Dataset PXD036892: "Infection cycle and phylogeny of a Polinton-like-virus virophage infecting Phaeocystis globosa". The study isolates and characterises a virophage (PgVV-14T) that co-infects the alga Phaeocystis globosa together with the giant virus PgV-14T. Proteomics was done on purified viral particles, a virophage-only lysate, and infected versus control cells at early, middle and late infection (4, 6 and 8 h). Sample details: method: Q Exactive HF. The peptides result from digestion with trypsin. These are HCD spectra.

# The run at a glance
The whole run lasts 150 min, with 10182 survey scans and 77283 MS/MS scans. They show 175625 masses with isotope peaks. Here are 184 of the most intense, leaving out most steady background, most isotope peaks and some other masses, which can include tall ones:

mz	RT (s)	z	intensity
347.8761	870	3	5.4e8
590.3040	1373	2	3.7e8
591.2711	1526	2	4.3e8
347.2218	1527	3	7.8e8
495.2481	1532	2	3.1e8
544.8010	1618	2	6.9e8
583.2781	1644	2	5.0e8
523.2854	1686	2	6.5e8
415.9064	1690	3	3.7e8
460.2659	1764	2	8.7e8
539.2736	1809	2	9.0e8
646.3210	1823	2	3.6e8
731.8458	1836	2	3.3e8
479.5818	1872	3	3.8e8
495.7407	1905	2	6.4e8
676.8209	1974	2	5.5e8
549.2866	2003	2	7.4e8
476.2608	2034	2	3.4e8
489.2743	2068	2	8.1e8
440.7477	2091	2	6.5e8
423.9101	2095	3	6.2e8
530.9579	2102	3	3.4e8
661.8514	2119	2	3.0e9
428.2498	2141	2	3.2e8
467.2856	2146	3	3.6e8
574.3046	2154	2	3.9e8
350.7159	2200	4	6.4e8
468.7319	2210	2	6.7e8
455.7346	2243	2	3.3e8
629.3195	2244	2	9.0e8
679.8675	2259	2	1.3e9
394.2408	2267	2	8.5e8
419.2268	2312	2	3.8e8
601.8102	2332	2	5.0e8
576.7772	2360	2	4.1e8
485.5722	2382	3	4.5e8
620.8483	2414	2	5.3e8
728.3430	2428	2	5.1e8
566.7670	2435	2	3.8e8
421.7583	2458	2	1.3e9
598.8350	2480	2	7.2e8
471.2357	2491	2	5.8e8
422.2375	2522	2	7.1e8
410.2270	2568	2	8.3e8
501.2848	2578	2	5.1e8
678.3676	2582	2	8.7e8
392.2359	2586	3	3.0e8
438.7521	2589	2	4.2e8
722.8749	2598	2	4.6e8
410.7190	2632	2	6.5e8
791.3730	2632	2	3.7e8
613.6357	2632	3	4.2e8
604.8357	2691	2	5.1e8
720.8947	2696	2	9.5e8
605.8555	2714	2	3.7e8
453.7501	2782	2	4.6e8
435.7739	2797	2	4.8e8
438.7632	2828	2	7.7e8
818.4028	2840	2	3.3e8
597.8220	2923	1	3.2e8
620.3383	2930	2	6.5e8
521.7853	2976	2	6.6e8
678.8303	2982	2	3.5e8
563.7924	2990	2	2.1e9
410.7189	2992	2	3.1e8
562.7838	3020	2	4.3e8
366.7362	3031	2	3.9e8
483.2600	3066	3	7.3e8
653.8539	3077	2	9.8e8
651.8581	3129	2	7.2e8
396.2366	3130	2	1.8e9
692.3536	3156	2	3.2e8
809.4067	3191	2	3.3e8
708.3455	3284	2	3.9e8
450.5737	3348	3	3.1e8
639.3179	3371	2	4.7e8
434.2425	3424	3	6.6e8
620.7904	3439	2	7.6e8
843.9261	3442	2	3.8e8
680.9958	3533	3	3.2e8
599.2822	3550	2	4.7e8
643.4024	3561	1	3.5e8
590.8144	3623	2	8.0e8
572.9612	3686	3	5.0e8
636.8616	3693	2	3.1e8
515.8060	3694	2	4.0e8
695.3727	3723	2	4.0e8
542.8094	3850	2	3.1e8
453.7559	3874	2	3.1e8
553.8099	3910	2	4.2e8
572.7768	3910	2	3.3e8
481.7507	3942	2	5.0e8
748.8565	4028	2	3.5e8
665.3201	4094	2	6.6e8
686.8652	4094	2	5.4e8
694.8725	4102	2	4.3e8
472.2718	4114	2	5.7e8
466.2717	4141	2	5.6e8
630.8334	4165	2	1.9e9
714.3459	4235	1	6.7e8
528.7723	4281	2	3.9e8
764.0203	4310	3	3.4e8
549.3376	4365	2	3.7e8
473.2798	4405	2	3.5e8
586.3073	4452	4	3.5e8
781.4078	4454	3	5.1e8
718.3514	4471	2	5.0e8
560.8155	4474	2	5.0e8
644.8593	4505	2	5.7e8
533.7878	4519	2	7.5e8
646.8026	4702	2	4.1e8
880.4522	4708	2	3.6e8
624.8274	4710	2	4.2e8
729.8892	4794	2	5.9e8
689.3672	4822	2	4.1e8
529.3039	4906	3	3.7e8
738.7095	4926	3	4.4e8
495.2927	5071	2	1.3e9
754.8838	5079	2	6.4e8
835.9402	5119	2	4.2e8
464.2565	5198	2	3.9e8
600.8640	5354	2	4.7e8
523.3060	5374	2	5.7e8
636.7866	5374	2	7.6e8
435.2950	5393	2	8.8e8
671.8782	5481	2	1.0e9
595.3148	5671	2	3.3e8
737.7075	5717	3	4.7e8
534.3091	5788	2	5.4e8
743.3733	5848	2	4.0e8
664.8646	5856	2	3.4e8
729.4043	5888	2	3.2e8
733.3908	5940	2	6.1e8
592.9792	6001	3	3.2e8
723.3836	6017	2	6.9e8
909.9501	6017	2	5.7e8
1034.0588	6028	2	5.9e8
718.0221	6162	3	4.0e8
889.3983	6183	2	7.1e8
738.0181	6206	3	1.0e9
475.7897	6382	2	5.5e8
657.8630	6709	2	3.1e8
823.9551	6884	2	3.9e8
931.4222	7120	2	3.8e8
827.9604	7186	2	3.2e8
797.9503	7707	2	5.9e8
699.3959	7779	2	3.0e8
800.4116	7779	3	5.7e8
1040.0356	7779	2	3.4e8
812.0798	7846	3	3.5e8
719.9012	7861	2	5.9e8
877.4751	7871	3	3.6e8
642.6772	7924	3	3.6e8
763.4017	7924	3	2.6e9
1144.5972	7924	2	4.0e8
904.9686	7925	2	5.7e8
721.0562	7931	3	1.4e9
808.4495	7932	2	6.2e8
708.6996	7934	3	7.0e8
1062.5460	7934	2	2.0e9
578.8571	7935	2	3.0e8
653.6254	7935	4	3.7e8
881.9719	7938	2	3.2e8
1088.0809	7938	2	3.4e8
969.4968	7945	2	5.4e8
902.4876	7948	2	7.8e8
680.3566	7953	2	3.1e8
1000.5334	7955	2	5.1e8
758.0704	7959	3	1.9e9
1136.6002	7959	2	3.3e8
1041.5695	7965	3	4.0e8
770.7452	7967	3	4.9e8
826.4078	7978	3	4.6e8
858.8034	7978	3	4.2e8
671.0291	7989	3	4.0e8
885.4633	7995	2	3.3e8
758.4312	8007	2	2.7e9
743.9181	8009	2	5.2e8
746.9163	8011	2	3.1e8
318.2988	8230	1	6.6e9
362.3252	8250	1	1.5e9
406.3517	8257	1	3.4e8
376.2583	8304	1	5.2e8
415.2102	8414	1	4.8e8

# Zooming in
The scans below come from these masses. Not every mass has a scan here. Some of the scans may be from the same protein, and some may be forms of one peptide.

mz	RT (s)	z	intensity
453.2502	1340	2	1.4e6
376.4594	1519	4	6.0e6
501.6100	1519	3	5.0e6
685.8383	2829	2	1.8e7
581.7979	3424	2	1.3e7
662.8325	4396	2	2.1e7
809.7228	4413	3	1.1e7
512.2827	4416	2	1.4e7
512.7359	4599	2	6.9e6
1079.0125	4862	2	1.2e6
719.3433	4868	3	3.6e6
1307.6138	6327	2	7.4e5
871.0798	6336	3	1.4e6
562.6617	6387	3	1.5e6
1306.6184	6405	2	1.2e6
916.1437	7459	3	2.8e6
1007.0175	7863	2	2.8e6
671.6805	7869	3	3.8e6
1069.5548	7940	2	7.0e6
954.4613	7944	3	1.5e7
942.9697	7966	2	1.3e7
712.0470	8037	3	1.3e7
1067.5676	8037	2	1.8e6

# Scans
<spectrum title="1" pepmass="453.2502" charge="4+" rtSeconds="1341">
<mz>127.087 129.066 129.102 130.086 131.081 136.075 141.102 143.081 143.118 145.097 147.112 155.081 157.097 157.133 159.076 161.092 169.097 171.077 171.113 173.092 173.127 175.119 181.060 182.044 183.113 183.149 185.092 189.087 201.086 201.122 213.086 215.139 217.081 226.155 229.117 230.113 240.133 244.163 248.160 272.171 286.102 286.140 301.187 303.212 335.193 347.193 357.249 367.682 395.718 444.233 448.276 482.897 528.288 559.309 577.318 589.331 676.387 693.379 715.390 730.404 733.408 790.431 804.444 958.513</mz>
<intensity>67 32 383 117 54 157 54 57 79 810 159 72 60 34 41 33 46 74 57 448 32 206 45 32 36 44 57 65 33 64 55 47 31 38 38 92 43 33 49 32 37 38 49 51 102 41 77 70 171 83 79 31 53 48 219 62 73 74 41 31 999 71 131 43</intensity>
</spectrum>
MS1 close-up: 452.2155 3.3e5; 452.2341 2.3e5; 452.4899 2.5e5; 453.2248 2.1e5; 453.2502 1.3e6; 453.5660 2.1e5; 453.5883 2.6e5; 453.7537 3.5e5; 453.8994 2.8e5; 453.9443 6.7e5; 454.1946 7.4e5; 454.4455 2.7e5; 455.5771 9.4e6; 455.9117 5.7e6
Call: no reliable match

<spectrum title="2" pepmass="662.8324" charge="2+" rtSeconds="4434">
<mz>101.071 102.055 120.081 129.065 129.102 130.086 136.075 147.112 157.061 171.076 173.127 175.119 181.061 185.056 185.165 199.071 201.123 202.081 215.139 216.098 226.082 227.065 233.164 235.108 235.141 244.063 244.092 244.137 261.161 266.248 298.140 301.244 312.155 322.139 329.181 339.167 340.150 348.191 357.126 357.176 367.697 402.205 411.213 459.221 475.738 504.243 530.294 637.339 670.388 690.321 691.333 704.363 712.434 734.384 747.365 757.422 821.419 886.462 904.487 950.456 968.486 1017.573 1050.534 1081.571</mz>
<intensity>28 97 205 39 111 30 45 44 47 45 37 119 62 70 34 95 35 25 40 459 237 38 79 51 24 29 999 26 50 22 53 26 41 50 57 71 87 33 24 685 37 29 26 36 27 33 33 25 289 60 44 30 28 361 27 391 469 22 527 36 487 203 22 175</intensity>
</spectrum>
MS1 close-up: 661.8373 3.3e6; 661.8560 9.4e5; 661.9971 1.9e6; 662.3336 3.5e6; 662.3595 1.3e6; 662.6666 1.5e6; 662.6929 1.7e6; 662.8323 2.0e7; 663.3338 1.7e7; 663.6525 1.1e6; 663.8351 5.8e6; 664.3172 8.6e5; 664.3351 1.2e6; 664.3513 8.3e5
Call: none found

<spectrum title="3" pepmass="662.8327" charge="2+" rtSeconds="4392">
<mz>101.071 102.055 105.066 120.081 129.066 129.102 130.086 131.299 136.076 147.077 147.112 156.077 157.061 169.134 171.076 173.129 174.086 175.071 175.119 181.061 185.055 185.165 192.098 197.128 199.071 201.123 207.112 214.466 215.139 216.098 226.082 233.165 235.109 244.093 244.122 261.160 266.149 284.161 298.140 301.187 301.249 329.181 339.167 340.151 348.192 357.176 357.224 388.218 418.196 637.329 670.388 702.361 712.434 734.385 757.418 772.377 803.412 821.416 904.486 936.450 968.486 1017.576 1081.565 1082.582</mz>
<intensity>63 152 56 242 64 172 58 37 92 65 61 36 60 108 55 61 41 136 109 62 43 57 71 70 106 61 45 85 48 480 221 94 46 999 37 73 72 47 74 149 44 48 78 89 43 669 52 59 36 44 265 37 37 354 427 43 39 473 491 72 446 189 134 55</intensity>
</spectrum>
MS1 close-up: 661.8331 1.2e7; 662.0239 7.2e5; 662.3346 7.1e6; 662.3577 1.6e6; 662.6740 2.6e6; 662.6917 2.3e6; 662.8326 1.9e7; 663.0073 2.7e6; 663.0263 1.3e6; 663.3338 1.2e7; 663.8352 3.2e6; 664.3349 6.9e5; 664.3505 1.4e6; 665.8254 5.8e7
Call: not identified

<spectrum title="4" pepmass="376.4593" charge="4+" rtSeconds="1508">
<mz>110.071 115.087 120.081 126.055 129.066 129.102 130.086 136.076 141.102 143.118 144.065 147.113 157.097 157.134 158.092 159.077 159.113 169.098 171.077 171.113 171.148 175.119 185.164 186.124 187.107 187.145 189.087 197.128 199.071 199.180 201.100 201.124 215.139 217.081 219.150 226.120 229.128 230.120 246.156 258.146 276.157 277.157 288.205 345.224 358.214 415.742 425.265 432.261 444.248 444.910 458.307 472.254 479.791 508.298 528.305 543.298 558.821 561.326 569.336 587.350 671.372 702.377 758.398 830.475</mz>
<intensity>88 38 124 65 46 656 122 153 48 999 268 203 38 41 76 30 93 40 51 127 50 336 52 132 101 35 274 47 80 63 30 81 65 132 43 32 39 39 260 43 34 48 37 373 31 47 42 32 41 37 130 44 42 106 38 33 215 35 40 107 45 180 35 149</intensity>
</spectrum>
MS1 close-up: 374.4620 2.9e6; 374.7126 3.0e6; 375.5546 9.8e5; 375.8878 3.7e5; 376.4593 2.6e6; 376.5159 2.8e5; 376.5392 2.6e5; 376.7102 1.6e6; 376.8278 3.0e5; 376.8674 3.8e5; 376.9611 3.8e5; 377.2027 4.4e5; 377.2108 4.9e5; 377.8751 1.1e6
Call: GLDTTGKKDELVAR (prob. 99%)
From: SAP domain-containing protein (PANT1444_LOCUS2981, A0A7S0E3P0, Phaeocystis antarctica)
Fragment annotation:
a2	143.118
y3	345.224
y1	175.119
internal DT-CO	189.087
y2	246.156
y10++	558.821
y6	702.377
y7	830.475
internal DT	217.081
internal GK	186.124
y4	458.307
b2	171.113
y5	587.350
y9++	508.298
internal DT-H2O	199.071
y1-NH3	158.092
y7++	415.742
a3	258.146
y8++	479.791
y5-H2O	569.336
y2-NH3	229.128
y12+++	444.910
internal TG	159.077

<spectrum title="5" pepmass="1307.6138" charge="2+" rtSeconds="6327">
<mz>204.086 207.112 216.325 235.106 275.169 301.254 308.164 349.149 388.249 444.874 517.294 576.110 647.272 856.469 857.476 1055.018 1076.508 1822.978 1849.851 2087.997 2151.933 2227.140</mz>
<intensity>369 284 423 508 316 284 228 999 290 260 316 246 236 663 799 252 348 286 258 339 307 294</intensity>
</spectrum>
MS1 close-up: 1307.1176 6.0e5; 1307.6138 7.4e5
Call: AYNLPPM[Oxidation]DLN[Deamidated]GSTDSYPEIELAGK via the M+2 peak (prob. 85%)
From: C2 domain-containing protein (PANT1444_LOCUS6956, A0A7S0HGU0, Phaeocystis antarctica)
Fragment annotation:
b3	349.149
y8 isotope	857.476
y8	856.469
b2	235.106
y3	275.169
y5	517.294
y4	388.249
a2	207.112

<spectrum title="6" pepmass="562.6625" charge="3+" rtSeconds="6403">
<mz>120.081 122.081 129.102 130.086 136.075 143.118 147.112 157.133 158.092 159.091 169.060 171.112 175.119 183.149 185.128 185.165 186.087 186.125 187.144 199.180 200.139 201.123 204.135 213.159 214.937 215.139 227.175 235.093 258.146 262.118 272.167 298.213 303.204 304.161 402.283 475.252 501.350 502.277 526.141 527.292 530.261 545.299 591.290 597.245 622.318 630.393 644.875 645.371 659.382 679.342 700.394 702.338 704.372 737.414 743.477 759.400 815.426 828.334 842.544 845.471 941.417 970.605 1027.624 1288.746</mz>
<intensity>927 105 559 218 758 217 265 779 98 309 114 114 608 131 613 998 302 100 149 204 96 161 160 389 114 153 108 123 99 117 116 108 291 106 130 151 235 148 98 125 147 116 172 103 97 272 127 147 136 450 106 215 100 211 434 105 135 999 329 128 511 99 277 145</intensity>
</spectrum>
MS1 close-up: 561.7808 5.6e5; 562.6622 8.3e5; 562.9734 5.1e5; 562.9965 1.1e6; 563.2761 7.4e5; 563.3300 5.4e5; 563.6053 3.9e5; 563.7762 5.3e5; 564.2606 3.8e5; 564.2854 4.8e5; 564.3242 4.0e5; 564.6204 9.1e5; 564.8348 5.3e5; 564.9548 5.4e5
Call: VLGQGGFGQVLEVVKR (prob. 99%)
From: cGMP-dependent protein kinase (PANT1444_LOCUS8596, A0A7S0HLR9, Phaeocystis antarctica)
Fragment annotation:
a2	185.165
imm F	120.081
y1	175.119
y6	743.477
b2	213.159
y7	842.544
y9	1027.624
y5	630.393
y4	501.350
y14++	737.414
y12++ isotope	645.371
y12	1288.746
y3	402.283
y12++	644.875
internal GGF	262.118
y13-NH3++	700.394
y8	970.605
y1-NH3	158.092

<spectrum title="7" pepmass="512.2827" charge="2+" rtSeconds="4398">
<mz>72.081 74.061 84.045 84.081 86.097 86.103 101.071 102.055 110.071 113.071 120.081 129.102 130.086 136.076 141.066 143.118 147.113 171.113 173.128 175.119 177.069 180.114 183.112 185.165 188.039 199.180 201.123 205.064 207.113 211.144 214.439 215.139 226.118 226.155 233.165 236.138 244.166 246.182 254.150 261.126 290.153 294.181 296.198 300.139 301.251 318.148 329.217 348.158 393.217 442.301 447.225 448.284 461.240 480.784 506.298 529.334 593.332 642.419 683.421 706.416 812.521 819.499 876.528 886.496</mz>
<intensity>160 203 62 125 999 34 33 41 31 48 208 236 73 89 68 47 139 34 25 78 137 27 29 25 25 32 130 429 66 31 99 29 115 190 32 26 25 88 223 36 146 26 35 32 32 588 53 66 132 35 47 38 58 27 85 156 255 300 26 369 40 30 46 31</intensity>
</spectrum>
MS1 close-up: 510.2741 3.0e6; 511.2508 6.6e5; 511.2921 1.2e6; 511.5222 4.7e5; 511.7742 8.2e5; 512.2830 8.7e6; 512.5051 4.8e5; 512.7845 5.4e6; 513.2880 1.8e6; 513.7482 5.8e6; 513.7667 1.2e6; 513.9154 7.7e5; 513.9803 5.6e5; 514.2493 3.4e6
Call: M[Oxidation]GILSIM[Oxidation]VK (prob. 99%)
From: C2 domain-containing protein (PANT1444_LOCUS6956, A0A7S0HGU0, Phaeocystis antarctica)
Fragment annotation:
imm L/I	86.097
b3	318.148
b2	205.064
y6	706.416
y6-CH4SO	642.419
y5	593.332
y1-H2O	129.102
b3-CH4SO	254.150
imm V	72.081
y5-CH4SO	529.334
a3	290.153
y1	147.113
a2	177.069
y3	393.217
internal LS	201.123
imm K-NH3	84.081
y2	246.182
y4	506.298
y1-NH3	130.086
b2-CH4SO	141.066
internal SIM[Oxidation]	348.158
internal LSIM[Oxidation]	461.240
y3-CH4SO	329.217
internal SIM[Oxidation]V	447.225
internal GI-CO	143.118
y8	876.528
y8-CH4SO	812.521
internal IM[Oxidation]	261.126
y4-CH4SO	442.301
internal GI	171.113
b3-H2O	300.139
y7	819.499
internal LS-H2O	183.112
internal LS-CO	173.128

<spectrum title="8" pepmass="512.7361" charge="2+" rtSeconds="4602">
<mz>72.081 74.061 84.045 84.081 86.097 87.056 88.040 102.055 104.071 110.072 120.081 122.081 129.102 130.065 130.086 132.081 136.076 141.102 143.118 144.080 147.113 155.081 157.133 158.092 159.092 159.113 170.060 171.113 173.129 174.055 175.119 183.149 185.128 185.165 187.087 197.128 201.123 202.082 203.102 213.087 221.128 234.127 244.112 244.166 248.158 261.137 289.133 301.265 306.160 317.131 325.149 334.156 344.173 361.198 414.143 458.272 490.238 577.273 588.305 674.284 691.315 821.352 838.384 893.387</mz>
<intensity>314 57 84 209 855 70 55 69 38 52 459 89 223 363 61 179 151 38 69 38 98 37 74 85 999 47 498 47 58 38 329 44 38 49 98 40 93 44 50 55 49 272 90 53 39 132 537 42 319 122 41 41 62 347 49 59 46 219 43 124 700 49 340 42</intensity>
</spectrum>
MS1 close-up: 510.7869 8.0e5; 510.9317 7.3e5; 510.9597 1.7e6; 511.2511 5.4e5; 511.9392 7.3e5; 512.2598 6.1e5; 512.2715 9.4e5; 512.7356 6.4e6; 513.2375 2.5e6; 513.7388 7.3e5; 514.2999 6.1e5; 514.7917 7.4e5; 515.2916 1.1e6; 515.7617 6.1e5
Call: WFNSEWR (prob. 99%)
From: C2 domain-containing protein (PANT1444_LOCUS6956, A0A7S0HGU0, Phaeocystis antarctica)
Fragment annotation:
imm W	159.092
y5	691.315
imm F	120.081
y2	361.198
y6	838.384
y1	175.119
a2	306.160
y4	577.273
y5-NH3	674.284
y1-NH3	158.092
imm E-H2O	84.045
imm N	87.056
imm E	102.055
y2-NH3	344.173
y6-NH3	821.352
y3	490.238
internal NS	202.082
b2	334.156

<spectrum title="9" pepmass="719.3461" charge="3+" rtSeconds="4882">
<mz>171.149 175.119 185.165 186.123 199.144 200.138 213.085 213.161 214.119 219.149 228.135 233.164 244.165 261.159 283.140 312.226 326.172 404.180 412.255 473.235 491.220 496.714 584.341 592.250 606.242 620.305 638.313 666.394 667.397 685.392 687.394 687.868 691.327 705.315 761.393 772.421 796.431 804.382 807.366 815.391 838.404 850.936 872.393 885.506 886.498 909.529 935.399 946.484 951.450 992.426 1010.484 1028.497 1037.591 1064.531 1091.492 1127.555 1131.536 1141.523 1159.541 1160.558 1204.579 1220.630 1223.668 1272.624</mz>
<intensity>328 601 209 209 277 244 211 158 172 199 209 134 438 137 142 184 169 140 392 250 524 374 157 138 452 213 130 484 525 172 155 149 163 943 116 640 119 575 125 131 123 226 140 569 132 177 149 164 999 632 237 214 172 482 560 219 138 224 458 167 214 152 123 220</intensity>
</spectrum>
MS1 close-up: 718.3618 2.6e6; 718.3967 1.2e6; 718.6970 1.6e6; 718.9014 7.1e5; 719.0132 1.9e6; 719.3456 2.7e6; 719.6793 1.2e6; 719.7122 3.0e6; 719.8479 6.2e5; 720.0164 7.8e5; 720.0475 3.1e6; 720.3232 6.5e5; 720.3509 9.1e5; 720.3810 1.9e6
Call: HYYQNTQGVIFVVDSNDR via the M+1 peak (prob. 99%)
From: ADP-ribosylation factor (PANT1444_LOCUS10660, A0A7S0EN13, Phaeocystis antarctica)
Fragment annotation:
y8	951.450
y6	705.315
b8	992.426
y1	175.119
y7	804.382
b9	1091.492
y4	491.220
y9	1064.531
y5	606.242
b8++	496.714
b10	1204.579
y11	1220.630
b7	935.399
b6++	404.180
b4	592.250

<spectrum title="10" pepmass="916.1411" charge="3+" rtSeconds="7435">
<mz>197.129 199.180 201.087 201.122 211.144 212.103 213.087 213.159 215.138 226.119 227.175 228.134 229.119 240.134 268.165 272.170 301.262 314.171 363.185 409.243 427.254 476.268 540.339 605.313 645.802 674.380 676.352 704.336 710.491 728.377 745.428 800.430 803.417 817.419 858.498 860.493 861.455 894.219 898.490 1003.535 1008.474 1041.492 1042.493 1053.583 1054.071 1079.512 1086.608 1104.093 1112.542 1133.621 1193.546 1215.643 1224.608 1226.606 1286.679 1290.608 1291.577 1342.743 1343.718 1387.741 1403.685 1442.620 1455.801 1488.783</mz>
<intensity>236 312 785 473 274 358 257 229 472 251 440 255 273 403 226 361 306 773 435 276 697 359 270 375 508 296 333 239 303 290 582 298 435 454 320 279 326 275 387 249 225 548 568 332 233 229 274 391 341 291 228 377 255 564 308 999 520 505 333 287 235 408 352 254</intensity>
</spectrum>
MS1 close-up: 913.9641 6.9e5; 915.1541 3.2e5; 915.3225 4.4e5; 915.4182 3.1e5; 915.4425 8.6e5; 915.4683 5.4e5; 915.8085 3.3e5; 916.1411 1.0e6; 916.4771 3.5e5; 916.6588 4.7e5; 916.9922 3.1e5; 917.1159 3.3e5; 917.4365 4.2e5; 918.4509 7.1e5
Call: EAILLVFANKQDLPNAM[Oxidation]NAAEITDK via the M+1 peak (prob. 85%); EAILLVFAN[Deamidated]KQDLPNAM[Oxidation]NAAEITDK (prob. 10%)
Either deamidation, or the instrument picked a heavier isotope.
From: ADP-ribosylation factor (PANT1444_LOCUS10660, A0A7S0EN13, Phaeocystis antarctica)
Fragment annotation, assuming the first:
y12	1290.608
b2	201.087
b3	314.171
b4	427.254
y12-CH4SO	1226.606
y12++	645.802
b12	1342.743
y3	363.185
y5	605.313
y4	476.268
b13	1455.801
y6	676.352
b4-H2O	409.243
b5	540.339
y13	1403.685
y10	1079.512
y11	1193.546
y9	1008.474

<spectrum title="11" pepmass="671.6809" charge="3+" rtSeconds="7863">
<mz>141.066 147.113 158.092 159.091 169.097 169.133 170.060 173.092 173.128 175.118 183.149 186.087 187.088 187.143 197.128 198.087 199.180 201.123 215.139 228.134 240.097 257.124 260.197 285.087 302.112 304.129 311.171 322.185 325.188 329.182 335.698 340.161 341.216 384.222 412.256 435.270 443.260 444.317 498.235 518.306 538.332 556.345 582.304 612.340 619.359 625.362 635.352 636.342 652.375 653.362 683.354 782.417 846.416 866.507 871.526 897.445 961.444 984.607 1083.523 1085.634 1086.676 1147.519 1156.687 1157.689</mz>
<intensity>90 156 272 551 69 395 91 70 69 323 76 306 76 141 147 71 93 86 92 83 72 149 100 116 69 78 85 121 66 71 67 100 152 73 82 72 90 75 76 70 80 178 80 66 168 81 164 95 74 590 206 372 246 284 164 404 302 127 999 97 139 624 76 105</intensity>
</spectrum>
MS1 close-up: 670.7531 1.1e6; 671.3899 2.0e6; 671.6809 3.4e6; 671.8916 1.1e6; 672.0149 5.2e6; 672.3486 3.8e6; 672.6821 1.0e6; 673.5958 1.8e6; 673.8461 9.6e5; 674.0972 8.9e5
Call: KVNTLNPVWDYTM[Oxidation]IFR (prob. 99%)
From: C2 domain-containing protein (PANT1444_LOCUS6956, A0A7S0HGU0, Phaeocystis antarctica)
Fragment annotation:
y8-CH4SO	1083.523
y8	1147.519
b6-NH3	653.362
imm W	159.091
y7-CH4SO	897.445
y6-CH4SO	782.417
y1	175.118
y7	961.444
b8	866.507
y1-NH3	158.092
y6	846.416
y5	683.354
b5	556.345
y5-CH4SO	619.359
y2	322.185
b4	443.260
internal NPV	311.171
b5-H2O	538.332
y4	582.304
internal PVWD	498.235
b6-H2O	652.375
b7++	384.222
y3	435.270
internal NTL	329.182
y4-CH4SO	518.306
b6++	335.698
b3-NH3	325.188

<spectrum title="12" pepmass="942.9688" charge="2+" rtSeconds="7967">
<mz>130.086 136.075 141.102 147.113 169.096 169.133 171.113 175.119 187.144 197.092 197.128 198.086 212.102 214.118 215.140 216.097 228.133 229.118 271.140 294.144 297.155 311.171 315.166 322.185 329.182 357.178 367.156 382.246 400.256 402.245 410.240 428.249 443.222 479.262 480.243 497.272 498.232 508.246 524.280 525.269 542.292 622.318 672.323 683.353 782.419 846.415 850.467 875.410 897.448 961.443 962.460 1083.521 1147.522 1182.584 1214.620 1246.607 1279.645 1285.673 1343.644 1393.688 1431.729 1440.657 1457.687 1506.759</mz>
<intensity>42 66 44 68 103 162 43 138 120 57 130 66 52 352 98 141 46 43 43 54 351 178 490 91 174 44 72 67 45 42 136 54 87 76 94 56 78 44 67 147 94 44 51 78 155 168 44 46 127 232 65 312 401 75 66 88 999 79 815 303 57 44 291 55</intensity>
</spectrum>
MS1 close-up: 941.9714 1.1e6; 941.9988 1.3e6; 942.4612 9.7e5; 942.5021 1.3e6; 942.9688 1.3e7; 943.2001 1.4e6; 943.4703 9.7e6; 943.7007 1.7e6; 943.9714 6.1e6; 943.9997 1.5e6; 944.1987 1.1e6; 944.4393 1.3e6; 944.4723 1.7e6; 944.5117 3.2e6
Compared with scan 11, this peptide measures about 128.10 Da lighter. Recurring here: that scan's y1, y2, y5, y6, y7 and y8. Moved by the same mass: scan 11's b4 to 315.166 (b3 here), b5 to 428.249 (b4 here).
Call: VNTLNPVWDYTM[Oxidation]IFR (prob. 99%)
From: C2 domain-containing protein (PANT1444_LOCUS6956, A0A7S0HGU0, Phaeocystis antarctica)
Fragment annotation:
y10-CH4SO	1279.645
y10	1343.644
b3	315.166
y8	1147.522
b2	214.118
b3-H2O	297.155
y8-CH4SO	1083.521
y11-CH4SO	1393.688
y11	1457.687
y7	961.443
internal NPV	311.171
internal NTL	329.182
y6	846.415
internal PV-CO	169.133
y6-CH4SO	782.419
b5-NH3	525.269
internal NT	216.097
y1	175.119
b4-H2O	410.240
internal PV	197.128
y7-CH4SO	897.448
internal TL-CO	187.144
internal TL	215.140
b5	542.292
y2	322.185
internal NTLN	443.222
internal PVWD	498.232
y5	683.353
y9-CH4SO	1182.584
b5-H2O	524.280
imm Y	136.075
internal NT-H2O	198.086
b2-NH3	197.092
b4	428.249
internal NP	212.102
y10++	672.323
internal LN	228.133
a4	400.256
b6-NH3	622.318
y11-NH3	1440.657

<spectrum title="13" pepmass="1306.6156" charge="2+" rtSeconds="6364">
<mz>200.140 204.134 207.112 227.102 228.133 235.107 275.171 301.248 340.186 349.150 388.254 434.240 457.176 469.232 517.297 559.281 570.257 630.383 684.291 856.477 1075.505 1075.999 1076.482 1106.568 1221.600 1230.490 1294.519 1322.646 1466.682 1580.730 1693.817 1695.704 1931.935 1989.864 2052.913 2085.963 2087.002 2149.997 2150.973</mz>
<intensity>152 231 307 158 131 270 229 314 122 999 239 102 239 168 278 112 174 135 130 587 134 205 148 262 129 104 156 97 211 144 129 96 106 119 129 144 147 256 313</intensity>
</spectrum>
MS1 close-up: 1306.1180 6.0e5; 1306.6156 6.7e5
Call: AYNLPPM[Oxidation]DLNGSTDSYPEIELAGK via the M+1 peak (prob. 85%); AYNLPP[Oxidation]MDLNGSTDSYPEIELAGK via the M+1 peak (prob. 15%)
These differ only in where the modification sits.
From: C2 domain-containing protein (PANT1444_LOCUS6956, A0A7S0HGU0, Phaeocystis antarctica)
Fragment annotation, assuming the first:
b3	349.150
y8	856.477
a2	207.112
y5	517.297
b2	235.107
y10	1106.568
y20	2149.997
y4	388.254
internal PPM[Oxidation]D	457.176
y2	204.134
y3	275.171
y14	1466.682
y20++ isotope	1075.999
internal PPM[Oxidation]DL	570.257
internal PE	227.102
internal NL-CO	200.140
y15	1580.730
y6	630.383
y20++	1075.505
internal NL	228.133
y11	1221.600
y19	2052.913
y16	1693.817
internal PEI	340.186
b5	559.281
y12	1322.646

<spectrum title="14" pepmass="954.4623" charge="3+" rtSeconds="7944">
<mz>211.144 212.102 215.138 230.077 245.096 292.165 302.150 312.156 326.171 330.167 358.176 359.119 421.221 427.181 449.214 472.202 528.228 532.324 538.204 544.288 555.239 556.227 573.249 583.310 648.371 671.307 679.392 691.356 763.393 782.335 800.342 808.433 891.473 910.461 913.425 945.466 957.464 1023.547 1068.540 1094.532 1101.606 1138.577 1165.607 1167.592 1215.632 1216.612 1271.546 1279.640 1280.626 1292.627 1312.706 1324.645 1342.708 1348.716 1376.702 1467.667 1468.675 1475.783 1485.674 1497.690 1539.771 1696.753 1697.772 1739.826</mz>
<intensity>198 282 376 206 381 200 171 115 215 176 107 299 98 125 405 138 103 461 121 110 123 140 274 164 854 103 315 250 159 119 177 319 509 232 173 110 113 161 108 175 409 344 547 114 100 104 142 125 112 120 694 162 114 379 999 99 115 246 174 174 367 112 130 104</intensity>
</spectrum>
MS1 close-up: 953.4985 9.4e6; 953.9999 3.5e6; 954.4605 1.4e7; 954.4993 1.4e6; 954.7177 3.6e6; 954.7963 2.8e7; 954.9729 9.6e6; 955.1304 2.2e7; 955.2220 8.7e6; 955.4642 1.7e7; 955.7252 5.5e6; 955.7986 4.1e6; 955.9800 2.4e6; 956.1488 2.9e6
Call: TIDNELEDTYKYPNPIM[Oxidation]EFPLFR (prob. 99%)
From: C2 domain-containing protein (PANT1444_LOCUS6956, A0A7S0HGU0, Phaeocystis antarctica)
Fragment annotation:
y11	1376.702
y11-CH4SO	1312.706
y9	1165.607
y7-CH4SO	891.473
y4	532.324
y9-CH4SO	1101.606
b2	215.138
y12	1539.771
y6	808.433
y5	679.392
internal DNE	359.119
b5	573.249
b3	330.167
b12	1485.674
y9++	583.310
b5-NH3	556.227
internal IDNE	472.202
b4-NH3	427.181
y10	1279.640
b5-H2O	555.239
b3-H2O	312.156
b12-H2O isotope	1468.675
b14	1696.753
y8	1068.540
b12-H2O	1467.667

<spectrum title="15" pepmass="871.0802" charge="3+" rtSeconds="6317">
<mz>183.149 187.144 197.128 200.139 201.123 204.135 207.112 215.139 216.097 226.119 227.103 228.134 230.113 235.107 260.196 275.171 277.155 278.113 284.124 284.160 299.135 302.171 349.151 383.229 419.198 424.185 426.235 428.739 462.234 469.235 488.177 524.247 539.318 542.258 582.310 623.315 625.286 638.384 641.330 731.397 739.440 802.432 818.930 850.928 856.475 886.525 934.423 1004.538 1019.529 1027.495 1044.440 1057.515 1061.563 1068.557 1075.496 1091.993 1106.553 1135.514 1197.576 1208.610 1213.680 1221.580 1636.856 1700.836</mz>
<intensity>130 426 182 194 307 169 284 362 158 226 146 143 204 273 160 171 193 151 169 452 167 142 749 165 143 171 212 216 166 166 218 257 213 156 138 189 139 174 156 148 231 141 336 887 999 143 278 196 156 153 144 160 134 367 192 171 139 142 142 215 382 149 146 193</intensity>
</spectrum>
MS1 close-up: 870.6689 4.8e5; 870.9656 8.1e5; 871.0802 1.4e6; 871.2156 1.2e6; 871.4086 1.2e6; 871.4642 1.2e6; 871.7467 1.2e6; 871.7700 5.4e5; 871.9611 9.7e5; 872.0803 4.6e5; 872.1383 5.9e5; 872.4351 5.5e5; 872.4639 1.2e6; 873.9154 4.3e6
Call: AYNLPPM[Oxidation]DLNGSTDSYPEIELAGK (prob. 90%)
From: C2 domain-containing protein (PANT1444_LOCUS6956, A0A7S0HGU0, Phaeocystis antarctica)
Fragment annotation:
y8	856.475
b3	349.151
a2	207.112
b2	235.107
y8++	428.739
y20++	1075.496
y3	275.171
y2	204.135
b4	462.234
b5-NH3	542.258
y9	1019.529
y11	1221.580
y10	1106.553
internal PEIEL	582.310

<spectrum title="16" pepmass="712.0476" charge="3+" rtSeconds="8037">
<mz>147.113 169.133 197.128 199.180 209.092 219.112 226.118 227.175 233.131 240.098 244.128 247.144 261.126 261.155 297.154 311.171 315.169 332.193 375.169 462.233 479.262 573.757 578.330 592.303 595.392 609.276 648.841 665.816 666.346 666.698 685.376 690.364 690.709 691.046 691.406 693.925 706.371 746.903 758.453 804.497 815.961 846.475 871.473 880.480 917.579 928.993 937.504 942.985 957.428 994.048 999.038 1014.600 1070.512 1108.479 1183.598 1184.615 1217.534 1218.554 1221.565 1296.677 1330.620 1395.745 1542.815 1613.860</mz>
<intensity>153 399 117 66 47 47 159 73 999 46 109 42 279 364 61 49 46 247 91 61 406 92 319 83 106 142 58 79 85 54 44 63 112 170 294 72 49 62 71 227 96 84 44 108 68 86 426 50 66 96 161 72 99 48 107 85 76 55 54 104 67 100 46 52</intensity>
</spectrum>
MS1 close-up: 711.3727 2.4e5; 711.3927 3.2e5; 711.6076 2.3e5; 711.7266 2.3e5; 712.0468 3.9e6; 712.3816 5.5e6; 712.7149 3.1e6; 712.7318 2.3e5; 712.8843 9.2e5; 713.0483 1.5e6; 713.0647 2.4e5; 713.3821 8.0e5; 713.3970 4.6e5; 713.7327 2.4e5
Call: M[Oxidation]LNEDELREAILLVFANK (prob. 99%)
From: ADP-ribosylation factor (PANT1444_LOCUS10660, A0A7S0EN13, Phaeocystis antarctica)
Fragment annotation:
a2	233.131
y4	479.262
y2	261.155
y5	578.330
y6	691.406
b2	261.126
y3	332.193
y7	804.497
precursor-CH4SO+++ isotope	691.046
y1	147.113
b10++	609.276
b2-CH4SO	197.128
precursor-CH4SO+++	690.709
y2-NH3	244.128
y15++	880.480
y17++	994.048
y14++	815.961
b9++	573.757
b3	375.169
b11++	665.816
b10	1217.534
internal IL	227.175
y12++	693.925
y13++	758.453
y8	917.579
b11	1330.620
internal IL-CO	199.180
y4-NH3	462.233
precursor-NH3+++	706.371
b3-CH4SO	311.171
internal FA	219.112
y3-NH3	315.169
y15-H2O++	871.473
internal VF	247.144

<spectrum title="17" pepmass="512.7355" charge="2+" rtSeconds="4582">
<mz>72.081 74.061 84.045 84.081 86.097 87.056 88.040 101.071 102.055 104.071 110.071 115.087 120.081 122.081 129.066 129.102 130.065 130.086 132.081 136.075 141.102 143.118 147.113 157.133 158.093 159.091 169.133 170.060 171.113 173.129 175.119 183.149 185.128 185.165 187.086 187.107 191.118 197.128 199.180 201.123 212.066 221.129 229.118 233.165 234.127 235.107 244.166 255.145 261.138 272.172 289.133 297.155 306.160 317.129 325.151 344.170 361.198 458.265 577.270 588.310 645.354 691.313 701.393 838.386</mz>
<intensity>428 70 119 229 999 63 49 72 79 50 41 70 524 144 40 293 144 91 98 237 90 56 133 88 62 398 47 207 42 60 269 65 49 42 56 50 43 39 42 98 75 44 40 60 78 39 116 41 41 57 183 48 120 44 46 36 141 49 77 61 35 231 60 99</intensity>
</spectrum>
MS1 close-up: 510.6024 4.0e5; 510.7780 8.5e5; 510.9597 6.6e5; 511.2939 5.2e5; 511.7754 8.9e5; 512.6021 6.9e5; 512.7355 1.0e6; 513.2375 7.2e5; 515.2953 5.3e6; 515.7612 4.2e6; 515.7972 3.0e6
Same precursor as scan 8 and at about the same time. Recurring here: that scan's y1, y2, y4, y5 and y6.
Call: WFNSEWR (prob. 99%)
From: C2 domain-containing protein (PANT1444_LOCUS6956, A0A7S0HGU0, Phaeocystis antarctica)
Fragment annotation:
imm F	120.081
imm W	159.091
y1	175.119
y5	691.313
y2	361.198
a2	306.160
imm E-H2O	84.045
y6	838.386
imm E	102.055
y4	577.270
imm N	87.056
y1-NH3	158.093
y2-NH3	344.170

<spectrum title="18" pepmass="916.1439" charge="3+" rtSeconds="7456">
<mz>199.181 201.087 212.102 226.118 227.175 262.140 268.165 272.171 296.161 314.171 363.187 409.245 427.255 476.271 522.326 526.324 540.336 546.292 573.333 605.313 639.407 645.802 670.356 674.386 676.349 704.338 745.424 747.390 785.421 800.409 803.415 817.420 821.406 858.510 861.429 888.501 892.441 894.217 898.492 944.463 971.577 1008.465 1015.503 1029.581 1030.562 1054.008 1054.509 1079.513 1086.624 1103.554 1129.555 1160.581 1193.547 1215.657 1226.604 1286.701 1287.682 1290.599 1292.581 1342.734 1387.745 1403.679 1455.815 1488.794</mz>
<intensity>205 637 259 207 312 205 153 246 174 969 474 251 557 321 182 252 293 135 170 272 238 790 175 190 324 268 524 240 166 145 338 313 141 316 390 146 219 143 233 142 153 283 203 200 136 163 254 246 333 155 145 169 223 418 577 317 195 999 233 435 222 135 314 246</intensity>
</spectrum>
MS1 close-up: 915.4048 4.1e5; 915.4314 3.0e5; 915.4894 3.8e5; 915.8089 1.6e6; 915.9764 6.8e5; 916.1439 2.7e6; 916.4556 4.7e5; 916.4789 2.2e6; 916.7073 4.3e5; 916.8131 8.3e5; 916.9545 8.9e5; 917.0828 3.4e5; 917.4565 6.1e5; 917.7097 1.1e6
Call: EAILLVFANKQDLPNAM[Oxidation]NAAEITDK via the M+1 peak (prob. 99%)
From: ADP-ribosylation factor (PANT1444_LOCUS10660, A0A7S0EN13, Phaeocystis antarctica)
Fragment annotation:
y12	1290.599
b3	314.171
y12++	645.802
b2	201.087
y12-CH4SO	1226.604
b4	427.255
y3	363.187
b12	1342.734
y8	861.429
y6	676.349
y4	476.271
b13	1455.815
internal IL	227.175
b5	540.336
y9	1008.465
y5	605.313
internal PN	212.102
y19++ isotope	1054.509
b4-H2O	409.245
y7	747.390
b6	639.407
y11	1193.547
internal IL-CO	199.181
y2	262.140
y10-CH4SO	1015.503
b5-H2O	522.326
b3-H2O	296.161
y19++	1054.008
y9-CH4SO	944.463
y13	1403.679

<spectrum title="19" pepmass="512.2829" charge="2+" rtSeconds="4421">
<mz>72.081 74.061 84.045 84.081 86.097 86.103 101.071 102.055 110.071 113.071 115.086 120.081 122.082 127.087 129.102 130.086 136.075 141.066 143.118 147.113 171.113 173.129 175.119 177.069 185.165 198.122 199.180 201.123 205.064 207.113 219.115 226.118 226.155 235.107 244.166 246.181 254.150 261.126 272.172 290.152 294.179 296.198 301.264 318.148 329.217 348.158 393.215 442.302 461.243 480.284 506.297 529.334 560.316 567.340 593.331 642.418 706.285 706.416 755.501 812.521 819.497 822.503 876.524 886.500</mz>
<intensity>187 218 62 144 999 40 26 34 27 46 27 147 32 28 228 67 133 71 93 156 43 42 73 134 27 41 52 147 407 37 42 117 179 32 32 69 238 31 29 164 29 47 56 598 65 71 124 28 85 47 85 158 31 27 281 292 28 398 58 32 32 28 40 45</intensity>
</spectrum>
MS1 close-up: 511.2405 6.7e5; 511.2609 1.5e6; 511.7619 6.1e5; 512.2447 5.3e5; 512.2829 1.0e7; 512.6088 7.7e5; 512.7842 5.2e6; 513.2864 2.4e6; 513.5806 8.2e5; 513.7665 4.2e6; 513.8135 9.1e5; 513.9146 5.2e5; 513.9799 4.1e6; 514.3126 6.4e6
The same precursor as scan 7 and at about the same time. Recurring here: scan 7's y1, y2, y3, y4, y5, y6, y7 and y8.
Call: M[Oxidation]GILSIM[Oxidation]VK (prob. 99%)
From: C2 domain-containing protein (PANT1444_LOCUS6956, A0A7S0HGU0, Phaeocystis antarctica)
Fragment annotation:
imm L/I	86.097
b3	318.148
b2	205.064
y6	706.416
y6-CH4SO	642.418
y5	593.331
b3-CH4SO	254.150
y1-H2O	129.102
imm V	72.081
a3	290.152
y5-CH4SO	529.334
y1	147.113
internal LS	201.123
imm K-NH3	84.081
a2	177.069
y3	393.215
internal GI-CO	143.118
internal LSIM[Oxidation]	461.243
y4	506.297
internal SIM[Oxidation]	348.158
b2-CH4SO	141.066
y2	246.181
y1-NH3	130.086
y3-CH4SO	329.217
y7-CH4SO	755.501
precursor-CH4SO++	480.284
internal GI	171.113
internal LS-CO	173.129
y8	876.524
y7	819.497
y8-CH4SO	812.521
internal IM[Oxidation]	261.126
y4-CH4SO	442.302

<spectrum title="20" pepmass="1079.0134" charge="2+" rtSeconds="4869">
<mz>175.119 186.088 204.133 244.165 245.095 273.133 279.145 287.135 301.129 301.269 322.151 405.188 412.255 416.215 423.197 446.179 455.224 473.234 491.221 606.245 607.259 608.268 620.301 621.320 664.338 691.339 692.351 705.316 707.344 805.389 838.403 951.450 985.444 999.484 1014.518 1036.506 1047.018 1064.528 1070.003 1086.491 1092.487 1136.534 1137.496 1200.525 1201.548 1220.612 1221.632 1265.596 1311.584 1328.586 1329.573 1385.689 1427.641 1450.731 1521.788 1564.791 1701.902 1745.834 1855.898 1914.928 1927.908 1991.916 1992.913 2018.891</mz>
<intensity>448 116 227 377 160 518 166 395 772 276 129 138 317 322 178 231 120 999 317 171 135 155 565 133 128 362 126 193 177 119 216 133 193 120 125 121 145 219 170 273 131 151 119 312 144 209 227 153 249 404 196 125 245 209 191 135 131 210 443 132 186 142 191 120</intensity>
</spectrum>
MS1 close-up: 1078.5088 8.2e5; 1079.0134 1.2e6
Call: HYYQNTQ[Deamidated]GVIFVVDSNDR via the M+1 peak (prob. 40%); HYYQN[Deamidated]TQGVIFVVDSNDR via the M+1 peak (prob. 30%); HYYQ[Deamidated]NTQGVIFVVDSNDR via the M+1 peak (prob. 10%); HYYQNTQGVIFVVDSNDR via the M+2 peak (prob. 5%)
Either deamidation, or the instrument picked a heavier isotope.
From: ADP-ribosylation factor (PANT1444_LOCUS10660, A0A7S0EN13, Phaeocystis antarctica)
Fragment annotation, assuming the first:
b2	301.129
a2	273.133
y1	175.119
y16	1855.898
y4	491.221
b3-H2O	446.179
y9	1064.528
y15-NH3++	838.403
y11	1220.612
y13	1450.731
y6	705.316
y5	606.245
precursor-NH3++	1070.003
y14	1564.791
y8	951.450
b9	1092.487

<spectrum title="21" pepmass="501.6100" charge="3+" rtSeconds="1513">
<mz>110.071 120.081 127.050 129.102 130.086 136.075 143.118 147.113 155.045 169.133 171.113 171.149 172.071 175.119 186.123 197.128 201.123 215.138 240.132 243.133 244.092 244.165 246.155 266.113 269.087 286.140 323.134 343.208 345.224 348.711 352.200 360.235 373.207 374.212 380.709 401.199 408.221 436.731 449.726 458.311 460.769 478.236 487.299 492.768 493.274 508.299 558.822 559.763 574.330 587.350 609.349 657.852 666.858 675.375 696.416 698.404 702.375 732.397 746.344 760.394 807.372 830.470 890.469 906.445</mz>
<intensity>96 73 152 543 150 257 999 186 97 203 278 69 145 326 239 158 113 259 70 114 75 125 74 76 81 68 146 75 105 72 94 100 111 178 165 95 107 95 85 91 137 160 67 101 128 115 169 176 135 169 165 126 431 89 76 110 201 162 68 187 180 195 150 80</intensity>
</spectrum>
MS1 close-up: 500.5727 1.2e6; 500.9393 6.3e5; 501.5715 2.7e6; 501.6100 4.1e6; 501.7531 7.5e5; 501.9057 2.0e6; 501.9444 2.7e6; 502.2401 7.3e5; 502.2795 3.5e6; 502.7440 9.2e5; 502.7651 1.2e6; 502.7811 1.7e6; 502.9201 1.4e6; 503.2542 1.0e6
Same neutral mass as scan 4, at another charge and at about the same time. Shared peaks include scan 4's y2, y3, y4, y5, y6, y7, y9++ and y10++.
Call: GLDTTGKKDELVAR (prob. 99%)
From: SAP domain-containing protein (PANT1444_LOCUS2981, A0A7S0E3P0, Phaeocystis antarctica)
Fragment annotation:
a2	143.118
y12++	666.858
y1	175.119
b2	171.113
y6	702.375
y7	830.470
y5	587.350
y10++	558.822
y11++	609.349
y12-H2O++	657.852
y9++	508.299
y3	345.224
y4	458.311
y2	246.155
b3	286.140

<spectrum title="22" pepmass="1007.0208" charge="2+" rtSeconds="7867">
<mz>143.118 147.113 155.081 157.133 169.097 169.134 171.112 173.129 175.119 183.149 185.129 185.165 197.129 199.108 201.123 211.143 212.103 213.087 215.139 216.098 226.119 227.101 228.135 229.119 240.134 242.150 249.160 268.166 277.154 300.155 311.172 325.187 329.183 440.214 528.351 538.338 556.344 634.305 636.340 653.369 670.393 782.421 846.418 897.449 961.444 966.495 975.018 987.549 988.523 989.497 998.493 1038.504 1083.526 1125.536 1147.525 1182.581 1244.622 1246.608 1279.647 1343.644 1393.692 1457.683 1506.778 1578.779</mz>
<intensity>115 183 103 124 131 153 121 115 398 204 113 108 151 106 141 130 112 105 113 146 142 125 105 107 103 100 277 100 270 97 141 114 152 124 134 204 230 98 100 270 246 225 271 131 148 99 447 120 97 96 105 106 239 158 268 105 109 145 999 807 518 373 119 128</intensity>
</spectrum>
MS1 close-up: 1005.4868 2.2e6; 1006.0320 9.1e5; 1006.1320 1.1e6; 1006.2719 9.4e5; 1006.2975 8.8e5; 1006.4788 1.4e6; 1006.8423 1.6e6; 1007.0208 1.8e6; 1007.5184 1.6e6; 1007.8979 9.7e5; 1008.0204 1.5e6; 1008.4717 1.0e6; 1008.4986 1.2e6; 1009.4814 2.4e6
Same neutral mass as scan 11, at another charge and at about the same time. Shared peaks include scan 11's b5, y1, y6, y7 and y8.
Call: KVNTLNPVWDYTM[Oxidation]IFR (prob. 99%)
From: C2 domain-containing protein (PANT1444_LOCUS6956, A0A7S0HGU0, Phaeocystis antarctica)
Fragment annotation:
y10-CH4SO	1279.647
y10	1343.644
y11-CH4SO	1393.692
precursor-CH4SO++	975.018
y1	175.119
y11	1457.683
y6	846.418
y8	1147.525
b6	670.393
y8-CH4SO	1083.526
b5	556.344
y6-CH4SO	782.421
b5-H2O	538.338
internal NTL	329.183
y7	961.444
internal NPV	311.172
a5	528.351
y7-CH4SO	897.449
b2-NH3	211.143
y12-CH4SO	1506.778
b3-NH3	325.187

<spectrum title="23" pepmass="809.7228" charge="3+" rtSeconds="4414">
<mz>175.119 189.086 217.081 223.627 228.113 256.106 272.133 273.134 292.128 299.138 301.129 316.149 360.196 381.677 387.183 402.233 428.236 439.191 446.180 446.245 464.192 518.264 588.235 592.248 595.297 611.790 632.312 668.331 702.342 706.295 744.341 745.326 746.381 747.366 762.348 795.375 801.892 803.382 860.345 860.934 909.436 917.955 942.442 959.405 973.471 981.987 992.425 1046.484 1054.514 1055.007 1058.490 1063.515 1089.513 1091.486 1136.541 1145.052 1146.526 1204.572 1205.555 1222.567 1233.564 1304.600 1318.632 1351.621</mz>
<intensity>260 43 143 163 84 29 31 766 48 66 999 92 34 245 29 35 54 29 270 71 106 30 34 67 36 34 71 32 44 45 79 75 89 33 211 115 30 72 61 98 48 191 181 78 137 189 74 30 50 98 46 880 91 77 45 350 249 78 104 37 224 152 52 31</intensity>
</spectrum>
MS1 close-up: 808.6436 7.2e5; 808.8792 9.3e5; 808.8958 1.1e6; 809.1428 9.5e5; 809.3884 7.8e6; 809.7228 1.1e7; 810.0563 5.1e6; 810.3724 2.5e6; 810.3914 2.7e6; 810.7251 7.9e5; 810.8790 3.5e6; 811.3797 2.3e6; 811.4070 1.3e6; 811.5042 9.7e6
Call: HYYQNTQGVIFVVDSNDRDR via the M+1 peak (prob. 99%)
From: ADP-ribosylation factor (PANT1444_LOCUS10660, A0A7S0EN13, Phaeocystis antarctica)
Fragment annotation:
b2	301.129
y18++	1063.515
a2	273.134
y19++	1145.052
b3-H2O	446.180
y1	175.119
y6++	381.677
y6	762.348
y16++	917.955
y17++	981.987
y3++	223.627
y17-NH3++	973.471
b3	464.192
y10-NH3	1205.555
y18-NH3++	1055.007
y15++	860.934
y13++	746.381
y6-H2O	744.341
b10	1204.572
y8-NH3	959.405
b9	1091.486
y6-NH3	745.326
b8	992.425
precursor-H2O+++	803.382
y3	446.245
b4	592.248
y7-NH3	860.345
y3-H2O	428.236
y11-NH3	1318.632
y18-H2O++	1054.514
internal YQ	292.128
y16-NH3++	909.436
y9-NH3	1058.490
y19-NH3++	1136.541
b5	706.295
y10	1222.567
y10++	611.790
y11++	668.331
y2-H2O	272.133
y14-NH3++	801.892
y7++	439.191

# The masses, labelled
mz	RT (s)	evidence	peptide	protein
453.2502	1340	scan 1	unknown	-
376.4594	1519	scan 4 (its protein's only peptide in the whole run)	GLDTTGKKDELVAR	SAP domain-containing protein (A0A7S0E3P0) (rests on one peptide)
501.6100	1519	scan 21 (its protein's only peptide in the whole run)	GLDTTGKKDELVAR	SAP domain-containing protein (A0A7S0E3P0) (rests on one peptide)
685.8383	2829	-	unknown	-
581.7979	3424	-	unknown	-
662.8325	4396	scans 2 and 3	unknown	-
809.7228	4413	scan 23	HYYQNTQGVIFVVDSNDRDR via the M+1 peak	ADP-ribosylation factor (A0A7S0EN13)
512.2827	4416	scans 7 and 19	M[Oxidation]GILSIM[Oxidation]VK	C2 domain-containing protein (A0A7S0HGU0)
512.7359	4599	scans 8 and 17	WFNSEWR	C2 domain-containing protein (A0A7S0HGU0)
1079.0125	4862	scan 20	HYYQNTQ[Deamidated]GVIFVVDSNDR via the M+1 peak (uncertain)	ADP-ribosylation factor (A0A7S0EN13)
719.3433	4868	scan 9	HYYQNTQGVIFVVDSNDR via the M+1 peak	ADP-ribosylation factor (A0A7S0EN13)
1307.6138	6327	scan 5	AYNLPPM[Oxidation]DLN[Deamidated]GSTDSYPEIELAGK via the M+2 peak	C2 domain-containing protein (A0A7S0HGU0)
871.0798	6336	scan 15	AYNLPPM[Oxidation]DLNGSTDSYPEIELAGK	C2 domain-containing protein (A0A7S0HGU0)
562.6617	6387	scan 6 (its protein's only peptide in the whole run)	VLGQGGFGQVLEVVKR	cGMP-dependent protein kinase (A0A7S0HLR9) (rests on one peptide)
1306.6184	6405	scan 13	AYNLPPM[Oxidation]DLNGSTDSYPEIELAGK via the M+1 peak (site uncertain)	C2 domain-containing protein (A0A7S0HGU0)
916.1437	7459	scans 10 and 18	EAILLVFANKQDLPNAM[Oxidation]NAAEITDK via the M+1 peak	ADP-ribosylation factor (A0A7S0EN13)
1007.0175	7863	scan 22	KVNTLNPVWDYTM[Oxidation]IFR	C2 domain-containing protein (A0A7S0HGU0)
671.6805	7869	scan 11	KVNTLNPVWDYTM[Oxidation]IFR	C2 domain-containing protein (A0A7S0HGU0)
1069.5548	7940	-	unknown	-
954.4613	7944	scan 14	TIDNELEDTYKYPNPIM[Oxidation]EFPLFR	C2 domain-containing protein (A0A7S0HGU0)
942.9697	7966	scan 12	VNTLNPVWDYTM[Oxidation]IFR	C2 domain-containing protein (A0A7S0HGU0)
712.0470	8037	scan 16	M[Oxidation]LNEDELREAILLVFANK	ADP-ribosylation factor (A0A7S0EN13)
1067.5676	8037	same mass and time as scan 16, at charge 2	M[Oxidation]LNEDELREAILLVFANK	ADP-ribosylation factor (A0A7S0EN13)

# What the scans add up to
- Scans 5, 7, 8, 11, 12, 13, 14, 15, 17, 19 and 22: 6 peptides of C2 domain-containing protein (PANT1444_LOCUS6956, A0A7S0HGU0, Phaeocystis antarctica). These scans cover residues 96-111, 122-130, 966-988, 1041-1064 and 1124-1130 of its 1449 residues.
- Scans 9, 10, 16, 18, 20 and 23: 4 peptides of ADP-ribosylation factor (PANT1444_LOCUS10660, A0A7S0EN13, Phaeocystis antarctica). These scans cover residues 97-116 and 127-159 of its 198 residues.